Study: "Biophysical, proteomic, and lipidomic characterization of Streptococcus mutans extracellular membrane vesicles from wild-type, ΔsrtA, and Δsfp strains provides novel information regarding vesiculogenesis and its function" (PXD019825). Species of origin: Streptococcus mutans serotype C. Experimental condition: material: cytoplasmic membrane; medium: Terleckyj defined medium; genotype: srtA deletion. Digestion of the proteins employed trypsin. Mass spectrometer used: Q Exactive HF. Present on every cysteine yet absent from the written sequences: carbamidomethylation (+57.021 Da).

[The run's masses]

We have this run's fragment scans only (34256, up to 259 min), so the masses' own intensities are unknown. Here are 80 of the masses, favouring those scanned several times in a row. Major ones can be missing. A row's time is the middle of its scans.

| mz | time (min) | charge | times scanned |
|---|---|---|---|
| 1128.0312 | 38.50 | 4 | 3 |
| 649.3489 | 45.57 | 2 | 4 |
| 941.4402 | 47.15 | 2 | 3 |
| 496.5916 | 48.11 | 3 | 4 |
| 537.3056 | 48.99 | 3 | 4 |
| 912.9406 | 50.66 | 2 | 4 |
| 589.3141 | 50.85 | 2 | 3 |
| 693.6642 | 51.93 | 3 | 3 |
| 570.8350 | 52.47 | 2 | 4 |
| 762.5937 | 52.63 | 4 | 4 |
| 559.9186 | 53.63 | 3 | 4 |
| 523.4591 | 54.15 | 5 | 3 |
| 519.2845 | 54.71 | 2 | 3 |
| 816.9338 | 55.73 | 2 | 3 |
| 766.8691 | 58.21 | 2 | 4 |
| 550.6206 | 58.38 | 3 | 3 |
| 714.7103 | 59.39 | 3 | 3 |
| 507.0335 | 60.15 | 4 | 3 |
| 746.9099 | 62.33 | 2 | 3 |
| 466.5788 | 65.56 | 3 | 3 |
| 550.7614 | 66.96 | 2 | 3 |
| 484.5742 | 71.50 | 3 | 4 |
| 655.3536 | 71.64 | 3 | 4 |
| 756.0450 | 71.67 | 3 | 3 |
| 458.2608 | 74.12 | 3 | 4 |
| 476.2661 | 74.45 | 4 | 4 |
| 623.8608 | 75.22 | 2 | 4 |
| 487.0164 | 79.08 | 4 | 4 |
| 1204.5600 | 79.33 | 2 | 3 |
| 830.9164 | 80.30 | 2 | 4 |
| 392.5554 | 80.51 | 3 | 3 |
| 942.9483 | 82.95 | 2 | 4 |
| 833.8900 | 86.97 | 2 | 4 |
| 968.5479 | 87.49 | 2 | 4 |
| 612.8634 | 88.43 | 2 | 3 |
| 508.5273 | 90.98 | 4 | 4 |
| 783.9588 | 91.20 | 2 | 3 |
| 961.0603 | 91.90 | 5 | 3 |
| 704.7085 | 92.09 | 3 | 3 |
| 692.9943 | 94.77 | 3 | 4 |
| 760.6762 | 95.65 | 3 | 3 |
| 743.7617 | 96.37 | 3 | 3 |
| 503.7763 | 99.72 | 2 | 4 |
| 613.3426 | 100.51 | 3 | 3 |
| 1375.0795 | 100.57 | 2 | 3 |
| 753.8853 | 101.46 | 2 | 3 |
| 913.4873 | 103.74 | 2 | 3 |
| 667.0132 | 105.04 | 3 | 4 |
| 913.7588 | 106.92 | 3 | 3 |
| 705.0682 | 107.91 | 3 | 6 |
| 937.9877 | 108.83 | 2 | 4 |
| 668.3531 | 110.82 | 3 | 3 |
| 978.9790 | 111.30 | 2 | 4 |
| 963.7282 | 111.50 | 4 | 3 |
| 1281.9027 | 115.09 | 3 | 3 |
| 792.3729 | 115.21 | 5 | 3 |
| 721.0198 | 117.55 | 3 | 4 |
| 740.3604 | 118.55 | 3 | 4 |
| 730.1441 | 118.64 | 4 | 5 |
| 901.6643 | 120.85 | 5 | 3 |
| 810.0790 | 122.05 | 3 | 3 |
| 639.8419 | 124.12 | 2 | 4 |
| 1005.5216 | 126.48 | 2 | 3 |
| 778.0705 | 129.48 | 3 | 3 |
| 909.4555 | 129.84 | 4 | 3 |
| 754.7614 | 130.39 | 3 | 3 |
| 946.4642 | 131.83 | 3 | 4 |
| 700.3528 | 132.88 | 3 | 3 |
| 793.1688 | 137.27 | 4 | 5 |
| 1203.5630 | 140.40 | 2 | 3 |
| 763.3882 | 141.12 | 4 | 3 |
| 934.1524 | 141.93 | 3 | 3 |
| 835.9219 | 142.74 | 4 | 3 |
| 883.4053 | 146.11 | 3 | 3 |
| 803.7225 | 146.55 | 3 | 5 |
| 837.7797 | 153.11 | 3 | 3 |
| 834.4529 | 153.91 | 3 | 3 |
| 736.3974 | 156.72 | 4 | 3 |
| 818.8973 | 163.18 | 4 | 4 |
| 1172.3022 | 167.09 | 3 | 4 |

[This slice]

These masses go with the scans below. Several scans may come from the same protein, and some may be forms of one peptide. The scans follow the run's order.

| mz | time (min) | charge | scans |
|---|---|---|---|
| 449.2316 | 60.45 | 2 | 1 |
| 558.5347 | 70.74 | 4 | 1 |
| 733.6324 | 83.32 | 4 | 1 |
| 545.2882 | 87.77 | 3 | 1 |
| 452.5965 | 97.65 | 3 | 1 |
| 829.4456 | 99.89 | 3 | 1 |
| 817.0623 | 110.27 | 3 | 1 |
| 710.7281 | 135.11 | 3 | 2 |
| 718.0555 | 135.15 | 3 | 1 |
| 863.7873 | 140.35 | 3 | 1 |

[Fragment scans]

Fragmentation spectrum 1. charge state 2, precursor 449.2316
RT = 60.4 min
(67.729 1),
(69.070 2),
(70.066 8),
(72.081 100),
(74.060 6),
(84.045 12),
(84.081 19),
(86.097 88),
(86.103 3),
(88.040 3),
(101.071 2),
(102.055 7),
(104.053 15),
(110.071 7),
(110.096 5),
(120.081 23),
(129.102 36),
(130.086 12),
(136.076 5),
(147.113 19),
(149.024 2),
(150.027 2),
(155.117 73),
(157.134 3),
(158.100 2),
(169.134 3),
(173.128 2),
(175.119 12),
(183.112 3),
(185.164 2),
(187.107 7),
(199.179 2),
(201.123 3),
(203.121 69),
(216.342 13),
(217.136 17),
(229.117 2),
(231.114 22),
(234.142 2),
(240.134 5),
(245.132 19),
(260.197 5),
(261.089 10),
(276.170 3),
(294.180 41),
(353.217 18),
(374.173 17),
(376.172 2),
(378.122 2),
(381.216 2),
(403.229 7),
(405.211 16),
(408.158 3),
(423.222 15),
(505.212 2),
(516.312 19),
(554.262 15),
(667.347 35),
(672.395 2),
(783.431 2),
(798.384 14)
Proposed sequence: VMLMEFK
How sure: 0.99
Also possible: none found
Protein: Trk system potassium uptake protein TrkA (trkA, Q8DSR3)
Fragment assignments: {"72.081": "V immonium", "84.045": "E-H2O immonium", "84.081": "K-NH3 immonium", "86.097": "L/I immonium", "102.055": "E immonium", "104.053": "M immonium", "120.081": "F immonium", "129.102": "y1-H2O", "130.086": "y1-NH3", "147.113": "y1", "203.121": "a2", "217.136": "ML-CO internal", "231.114": "b2", "245.132": "ML internal", "261.089": "ME internal", "276.170": "y2-H2O", "294.180": "y2", "374.173": "LME internal", "376.172": "MLM internal", "405.211": "y3-H2O", "408.158": "MEF internal", "423.222": "y3", "505.212": "MLME internal", "554.262": "y4", "667.347": "y5", "798.384": "y6"}

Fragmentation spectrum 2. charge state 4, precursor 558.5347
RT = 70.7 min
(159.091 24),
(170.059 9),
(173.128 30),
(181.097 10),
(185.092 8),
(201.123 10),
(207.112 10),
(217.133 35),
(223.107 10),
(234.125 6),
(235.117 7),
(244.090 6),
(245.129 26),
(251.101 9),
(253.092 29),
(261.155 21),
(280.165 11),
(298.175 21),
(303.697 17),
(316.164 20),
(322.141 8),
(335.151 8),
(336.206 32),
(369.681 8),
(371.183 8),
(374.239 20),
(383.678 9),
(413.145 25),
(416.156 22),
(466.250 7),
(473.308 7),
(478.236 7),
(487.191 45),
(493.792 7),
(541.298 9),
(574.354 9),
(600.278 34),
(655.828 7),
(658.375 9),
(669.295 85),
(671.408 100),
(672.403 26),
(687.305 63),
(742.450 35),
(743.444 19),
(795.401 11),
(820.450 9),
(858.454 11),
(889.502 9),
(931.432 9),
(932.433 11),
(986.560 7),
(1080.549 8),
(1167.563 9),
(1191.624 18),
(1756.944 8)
Proposed sequence: WGADVIFGGHPHVAEPSEVVK
How sure: 0.75
Also possible: something unlisted 0.25
Protein: CapA family protein (IGS65_003910, A0AAX1K4B7), if the peptide is right
Fragment assignments: {"159.091": "W immonium", "173.128": "y3²⁺", "658.375": "y6", "795.401": "y15²⁺", "858.454": "y8", "1191.624": "y11"}
Probably mixed in: HDYALSPFAPTVLNK (3+), giving b2 253.092, y2 261.155, y3 374.239, b3 416.156, y4 473.308, b4 487.191, y5 574.354, b5 600.278, y6 671.408, b6 687.305, b8 931.432, y9 986.560

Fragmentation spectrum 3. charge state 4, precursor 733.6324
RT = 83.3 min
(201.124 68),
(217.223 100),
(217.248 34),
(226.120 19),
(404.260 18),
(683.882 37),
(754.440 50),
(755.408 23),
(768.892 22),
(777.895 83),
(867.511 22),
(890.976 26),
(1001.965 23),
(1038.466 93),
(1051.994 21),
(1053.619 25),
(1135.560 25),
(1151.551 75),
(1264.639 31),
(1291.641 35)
Proposed sequence: SLVEEEHDVILIEENESVLNHVTKR
How sure: 0.90
Also possible: none found
Protein: Trk system potassium uptake protein TrkA (trkA, Q8DSR3)
Fragment assignments: {"201.124": "b2", "404.260": "y3", "754.440": "y6", "768.892": "y13-H2O²⁺", "777.895": "y13²⁺", "867.511": "y7", "890.976": "y15²⁺", "1038.466": "b9", "1053.619": "y9", "1151.551": "b10", "1264.639": "b11"}

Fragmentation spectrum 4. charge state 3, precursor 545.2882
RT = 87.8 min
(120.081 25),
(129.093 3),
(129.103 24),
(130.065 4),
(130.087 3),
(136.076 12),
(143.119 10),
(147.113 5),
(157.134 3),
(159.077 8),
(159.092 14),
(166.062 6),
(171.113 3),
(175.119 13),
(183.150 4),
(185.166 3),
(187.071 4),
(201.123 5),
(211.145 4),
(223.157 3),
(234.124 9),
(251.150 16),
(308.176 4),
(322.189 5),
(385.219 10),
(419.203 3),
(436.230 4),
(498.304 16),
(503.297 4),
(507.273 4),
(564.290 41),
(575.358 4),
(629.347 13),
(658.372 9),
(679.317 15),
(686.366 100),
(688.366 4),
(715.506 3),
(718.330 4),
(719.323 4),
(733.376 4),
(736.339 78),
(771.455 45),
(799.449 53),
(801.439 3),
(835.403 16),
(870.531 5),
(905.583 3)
Proposed sequence: RLDIMGIVGN[Deamidated]GANFR
How sure: 0.99
Also possible: none found
Protein: Trk system potassium uptake protein TrkA (trkA, Q8DSR3)
Fragment assignments: {"120.081": "F immonium", "143.119": "GI-CO internal", "171.113": "GI internal", "175.119": "y1", "322.189": "y2", "385.219": "b3", "419.203": "y3-NH3", "436.230": "y3", "498.304": "b4", "507.273": "y4", "564.290": "y5", "629.347": "b5", "658.372": "a6", "679.317": "y6", "686.366": "b6", "719.323": "y7-NH3", "736.339": "y7", "771.455": "a7", "799.449": "b7", "835.403": "y8"}

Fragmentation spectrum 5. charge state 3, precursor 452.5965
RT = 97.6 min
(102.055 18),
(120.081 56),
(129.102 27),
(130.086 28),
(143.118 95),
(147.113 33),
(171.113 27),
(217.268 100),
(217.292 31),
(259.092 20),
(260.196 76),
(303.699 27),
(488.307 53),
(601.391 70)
Proposed sequence: AVEELNVLLDIK
How sure: 0.90
Also possible: none found
Protein: Galactokinase (galK, P96993)
Fragment assignments: {"102.055": "E immonium", "129.102": "y1-H2O", "130.086": "y1-NH3", "143.118": "a2", "147.113": "y1", "171.113": "b2", "259.092": "EE internal", "260.196": "y2", "488.307": "y4", "601.391": "y5"}

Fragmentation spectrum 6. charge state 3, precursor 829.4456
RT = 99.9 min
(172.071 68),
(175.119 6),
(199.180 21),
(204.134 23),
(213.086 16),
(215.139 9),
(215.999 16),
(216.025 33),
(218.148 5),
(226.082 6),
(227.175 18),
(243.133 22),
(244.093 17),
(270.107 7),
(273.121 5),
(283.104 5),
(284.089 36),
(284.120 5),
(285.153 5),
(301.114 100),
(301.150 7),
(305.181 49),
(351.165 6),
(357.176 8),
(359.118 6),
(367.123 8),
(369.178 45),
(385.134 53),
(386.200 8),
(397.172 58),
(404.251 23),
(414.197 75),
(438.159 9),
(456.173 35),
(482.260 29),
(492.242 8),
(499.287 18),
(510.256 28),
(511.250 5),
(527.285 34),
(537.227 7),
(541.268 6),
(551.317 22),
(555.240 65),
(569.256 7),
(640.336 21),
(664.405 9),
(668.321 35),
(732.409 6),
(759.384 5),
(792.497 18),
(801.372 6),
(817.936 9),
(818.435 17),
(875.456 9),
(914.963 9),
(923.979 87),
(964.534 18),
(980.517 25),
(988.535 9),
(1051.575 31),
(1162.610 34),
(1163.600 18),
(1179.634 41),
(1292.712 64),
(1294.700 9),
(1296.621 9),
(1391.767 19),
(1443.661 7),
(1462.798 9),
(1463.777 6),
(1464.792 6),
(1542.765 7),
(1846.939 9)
Proposed sequence: GNELIIPDGDAVIQSGDKIFVTGK
How sure: 0.99
Also possible: none found
Protein: Trk system potassium uptake protein TrkA (trkA, Q8DSR3)
Fragment assignments: {"172.071": "b2", "199.180": "LI-CO internal", "204.134": "y2", "213.086": "PD internal", "215.139": "EL-CO internal", "226.082": "NE-H2O internal", "227.175": "LI internal", "243.133": "EL internal", "244.093": "NE internal", "270.107": "PDG internal", "273.121": "a3", "283.104": "b3-H2O", "284.089": "b3-NH3", "301.114": "b3", "301.150": "GDK internal", "305.181": "y3", "357.176": "NEL internal", "359.118": "DGDA internal", "385.134": "PDGD internal", "386.200": "a4", "397.172": "b4-NH3", "404.251": "y4", "414.197": "b4", "456.173": "PDGDA internal", "499.287": "a5", "510.256": "b5-NH3", "527.285": "b5", "551.317": "y5", "555.240": "PDGDAV internal", "664.405": "y6", "792.497": "y7", "817.936": "y16²⁺", "875.456": "y17²⁺", "914.963": "y18-H2O²⁺", "923.979": "y18²⁺", "964.534": "y9", "980.517": "y19²⁺", "1051.575": "y10", "1162.610": "y11-NH3", "1179.634": "y11", "1292.712": "y12", "1391.767": "y13", "1462.798": "y14", "1846.939": "y18"}

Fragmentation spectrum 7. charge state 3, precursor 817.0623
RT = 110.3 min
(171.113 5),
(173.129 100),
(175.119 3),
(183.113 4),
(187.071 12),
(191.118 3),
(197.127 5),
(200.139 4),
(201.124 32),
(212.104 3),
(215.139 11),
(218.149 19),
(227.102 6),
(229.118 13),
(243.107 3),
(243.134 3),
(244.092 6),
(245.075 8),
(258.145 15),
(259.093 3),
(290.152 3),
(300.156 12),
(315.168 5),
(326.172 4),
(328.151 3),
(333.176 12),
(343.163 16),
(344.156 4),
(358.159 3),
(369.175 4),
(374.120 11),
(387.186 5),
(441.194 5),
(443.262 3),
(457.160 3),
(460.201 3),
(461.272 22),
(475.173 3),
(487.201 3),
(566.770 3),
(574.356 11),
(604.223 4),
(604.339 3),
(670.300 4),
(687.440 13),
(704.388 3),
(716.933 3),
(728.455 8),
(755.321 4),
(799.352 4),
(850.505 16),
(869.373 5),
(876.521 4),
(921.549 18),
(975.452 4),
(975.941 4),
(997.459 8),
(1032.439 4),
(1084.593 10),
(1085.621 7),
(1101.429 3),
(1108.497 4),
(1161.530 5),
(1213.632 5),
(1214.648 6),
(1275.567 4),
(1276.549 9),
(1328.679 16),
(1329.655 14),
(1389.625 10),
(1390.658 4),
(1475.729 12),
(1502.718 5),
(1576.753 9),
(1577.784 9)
Proposed sequence: SLGELDEETFDEYAYLIKDAK
How sure: 0.99
Also possible: none found
Protein: Galactokinase (galK, P96993)
Fragment assignments: {"171.113": "LG internal", "173.129": "a2", "183.113": "b2-H2O", "187.071": "GE internal", "200.139": "y2-H2O", "201.124": "b2", "215.139": "EL-CO internal", "218.149": "y2", "229.118": "LD internal", "243.134": "EL internal", "245.075": "DE internal", "258.145": "b3", "259.093": "EE internal", "300.156": "LGE internal", "315.168": "y3-H2O", "333.176": "y3", "358.159": "ELD internal", "369.175": "b4-H2O", "374.120": "DEE internal", "387.186": "b4", "443.262": "y4-H2O", "461.272": "y4", "487.201": "ELDE internal", "574.356": "y5", "687.440": "y6", "850.505": "y7", "921.549": "y8", "975.452": "y16²⁺", "1084.593": "y9", "1213.632": "y10", "1328.679": "y11", "1475.729": "y12"}

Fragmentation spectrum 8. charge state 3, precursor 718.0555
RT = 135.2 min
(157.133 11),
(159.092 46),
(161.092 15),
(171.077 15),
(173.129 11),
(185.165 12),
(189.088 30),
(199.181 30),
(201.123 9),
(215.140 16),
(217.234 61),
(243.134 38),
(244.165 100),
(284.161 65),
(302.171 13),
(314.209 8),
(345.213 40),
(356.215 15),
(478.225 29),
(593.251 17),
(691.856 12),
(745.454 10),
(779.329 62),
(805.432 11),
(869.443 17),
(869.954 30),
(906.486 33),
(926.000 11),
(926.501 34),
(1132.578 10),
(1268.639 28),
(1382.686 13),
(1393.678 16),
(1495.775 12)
Proposed sequence: TSILEIINPEQFSSIITPK + a sodium ion in place of a proton (+21.982 Da) (site open)
How sure: 0.90
Also possible: none found
Protein: Trk system potassium uptake protein TrkA (trkA, Q8DSR3)
Fragment assignments: {"161.092": "a2", "171.077": "b2-H2O", "173.129": "SI-CO internal", "189.088": "b2", "201.123": "SI internal", "215.140": "IT internal", "243.134": "LE internal", "244.165": "y2", "284.161": "b3-H2O", "302.171": "b3", "314.209": "SIL internal", "345.213": "y3", "356.215": "ILE internal", "691.856": "y12²⁺", "745.454": "y7", "869.443": "y15²⁺", "926.000": "y16²⁺", "1132.578": "b10", "1268.639": "y11", "1382.686": "y12", "1495.775": "y13"}

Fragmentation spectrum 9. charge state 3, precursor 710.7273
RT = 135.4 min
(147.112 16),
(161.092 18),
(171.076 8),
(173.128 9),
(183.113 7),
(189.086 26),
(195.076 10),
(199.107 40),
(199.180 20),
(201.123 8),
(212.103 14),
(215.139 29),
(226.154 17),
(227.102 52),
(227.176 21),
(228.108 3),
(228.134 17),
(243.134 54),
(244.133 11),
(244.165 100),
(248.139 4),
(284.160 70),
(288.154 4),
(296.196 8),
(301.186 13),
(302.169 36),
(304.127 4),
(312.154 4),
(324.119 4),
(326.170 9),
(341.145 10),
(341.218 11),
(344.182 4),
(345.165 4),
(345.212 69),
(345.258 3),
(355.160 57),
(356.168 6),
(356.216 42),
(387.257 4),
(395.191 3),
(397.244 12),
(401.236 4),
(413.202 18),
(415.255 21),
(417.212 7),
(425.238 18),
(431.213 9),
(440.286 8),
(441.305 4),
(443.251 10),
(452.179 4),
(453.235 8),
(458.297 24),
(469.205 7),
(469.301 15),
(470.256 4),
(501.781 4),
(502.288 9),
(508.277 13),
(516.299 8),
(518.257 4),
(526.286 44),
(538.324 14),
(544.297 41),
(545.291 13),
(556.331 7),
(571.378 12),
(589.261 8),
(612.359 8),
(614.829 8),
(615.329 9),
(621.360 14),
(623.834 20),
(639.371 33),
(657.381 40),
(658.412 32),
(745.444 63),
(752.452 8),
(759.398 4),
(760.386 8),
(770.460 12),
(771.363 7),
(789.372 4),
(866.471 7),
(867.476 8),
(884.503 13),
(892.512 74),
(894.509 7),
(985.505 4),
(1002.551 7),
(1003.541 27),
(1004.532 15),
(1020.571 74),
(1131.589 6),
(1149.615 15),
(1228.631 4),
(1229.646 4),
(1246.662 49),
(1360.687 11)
Relative to scan 8, the neutral mass is about 21.98 Da lighter. Recurring here: scan 8's b2, b3, y2, y3 and y7. Shifted by that mass: that scan's y11 to 1246.662.
Proposed sequence: TSILEIINPEQFSSIITPK
How sure: 0.99
Also possible: none found
Protein: Trk system potassium uptake protein TrkA (trkA, Q8DSR3)
Fragment assignments: {"147.112": "y1", "161.092": "a2", "171.076": "b2-H2O", "173.128": "SI-CO internal", "183.113": "SI-H2O internal", "189.086": "b2", "199.107": "TP internal", "199.180": "IL-CO internal", "201.123": "SI internal", "212.103": "NP internal", "215.139": "IT internal", "226.154": "y2-H2O", "227.102": "PE internal", "227.176": "IL internal", "228.134": "IN internal", "243.134": "LE internal", "244.165": "y2", "284.160": "b3-H2O", "288.154": "SSI internal", "302.169": "b3", "341.145": "NPE internal", "341.218": "IIN internal", "345.212": "y3", "355.160": "PEQ internal", "356.216": "ILE internal", "387.257": "a4", "397.244": "b4-H2O", "401.236": "SSII internal", "415.255": "b4", "440.286": "y4-H2O", "443.251": "SILE internal", "458.297": "y4", "469.205": "NPEQ internal", "469.301": "ILEI internal", "470.256": "EIIN internal", "501.781": "y9-H2O²⁺", "516.299": "a5", "526.286": "b5-H2O", "544.297": "b5", "571.378": "y5", "589.261": "PEQFS internal", "614.829": "y11-H2O²⁺", "615.329": "y11-NH3²⁺", "623.834": "y11²⁺", "639.371": "b6-H2O", "657.381": "b6", "658.412": "y6", "745.444": "y7", "752.452": "b7-H2O", "770.460": "b7", "867.476": "b8-NH3", "884.503": "b8", "892.512": "y8", "1002.551": "y9-H2O", "1003.541": "y9-NH3", "1020.571": "y9", "1131.589": "y10-H2O", "1149.615": "y10", "1229.646": "y11-NH3", "1246.662": "y11"}

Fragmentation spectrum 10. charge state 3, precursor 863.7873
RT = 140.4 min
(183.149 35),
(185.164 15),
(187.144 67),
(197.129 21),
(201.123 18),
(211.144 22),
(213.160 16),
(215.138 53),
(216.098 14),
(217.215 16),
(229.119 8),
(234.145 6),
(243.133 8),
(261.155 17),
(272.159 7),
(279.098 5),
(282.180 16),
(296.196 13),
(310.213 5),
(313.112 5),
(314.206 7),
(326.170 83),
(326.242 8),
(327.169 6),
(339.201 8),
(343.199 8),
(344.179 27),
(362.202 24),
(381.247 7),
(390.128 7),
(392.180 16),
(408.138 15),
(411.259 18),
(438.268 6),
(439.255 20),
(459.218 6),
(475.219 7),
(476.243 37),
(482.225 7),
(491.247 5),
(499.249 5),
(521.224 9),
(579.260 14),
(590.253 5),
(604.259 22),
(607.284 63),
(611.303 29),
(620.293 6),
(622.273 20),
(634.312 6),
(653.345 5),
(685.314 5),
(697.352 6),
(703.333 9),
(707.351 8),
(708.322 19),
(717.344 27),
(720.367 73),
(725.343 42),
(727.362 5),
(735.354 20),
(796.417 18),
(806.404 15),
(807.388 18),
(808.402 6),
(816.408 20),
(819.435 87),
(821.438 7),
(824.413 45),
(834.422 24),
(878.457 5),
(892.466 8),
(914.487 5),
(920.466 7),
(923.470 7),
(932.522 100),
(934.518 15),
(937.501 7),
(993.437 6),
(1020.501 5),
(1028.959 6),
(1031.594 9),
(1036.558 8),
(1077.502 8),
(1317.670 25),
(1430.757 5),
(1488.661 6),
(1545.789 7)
Proposed sequence: TLEYDLVPLDLGDNVIVIMNTNK
How sure: 0.99
Also possible: none found
Protein: Galactokinase (galK, P96993)
Fragment assignments: {"183.149": "PL-CO internal", "185.164": "LV-CO internal", "187.144": "a2", "197.129": "b2-H2O", "201.123": "DL-CO internal", "211.144": "PL internal", "213.160": "LV internal", "215.138": "b2", "216.098": "NT internal", "229.119": "DL internal", "243.133": "LE internal", "261.155": "y2", "279.098": "YD internal", "310.213": "LVP internal", "326.170": "b3-H2O", "326.242": "IVI internal", "344.179": "b3", "362.202": "y3", "390.128": "EYD-H2O internal", "392.180": "YDL internal", "408.138": "EYD internal", "439.255": "PLDL internal", "459.218": "y4-NH3", "476.243": "y4", "491.247": "YDLV internal", "521.224": "LEYD internal", "590.253": "y5-NH3", "604.259": "b5-H2O", "607.284": "y5", "611.303": "PLDLGD internal", "622.273": "b5", "703.333": "y6-NH3", "717.344": "b6-H2O", "720.367": "y6", "735.354": "b6", "816.408": "b7-H2O", "819.435": "y7", "834.422": "b7", "878.457": "y16²⁺", "932.522": "y8", "1031.594": "y9", "1317.670": "y12", "1430.757": "y13", "1545.789": "y14"}

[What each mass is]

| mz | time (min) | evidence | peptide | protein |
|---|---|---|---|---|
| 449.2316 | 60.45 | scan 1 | VMLMEFK | trkA |
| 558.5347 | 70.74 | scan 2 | WGADVIFGGHPHVAEPSEVVK (uncertain) | CapA family protein (A0AAX1K4B7), if the peptide is right |
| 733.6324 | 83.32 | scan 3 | SLVEEEHDVILIEENESVLNHVTKR | trkA |
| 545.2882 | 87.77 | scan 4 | RLDIMGIVGN[Deamidated]GANFR | trkA |
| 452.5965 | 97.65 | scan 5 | AVEELNVLLDIK | galK |
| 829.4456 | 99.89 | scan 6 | GNELIIPDGDAVIQSGDKIFVTGK | trkA |
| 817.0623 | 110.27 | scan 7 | SLGELDEETFDEYAYLIKDAK | galK |
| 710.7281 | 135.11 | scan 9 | TSILEIINPEQFSSIITPK | trkA |
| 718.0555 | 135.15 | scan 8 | TSILEIINPEQFSSIITPK and a sodium ion in place of a proton (+21.982 Da), position not fixed by the fragments | trkA |
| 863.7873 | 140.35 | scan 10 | TLEYDLVPLDLGDNVIVIMNTNK | galK |

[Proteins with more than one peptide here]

- Scans 1, 3, 4, 6, 8 and 9: 5 peptides of Trk system potassium uptake protein TrkA (trkA, Q8DSR3). These scans cover residues 18-56, 150-156, 186-209 and 329-347 of its 451 residues.
- Scans 5, 7 and 10: 3 peptides of Galactokinase (galK, P96993). These scans cover residues 193-215 and 234-266 of its 390 residues.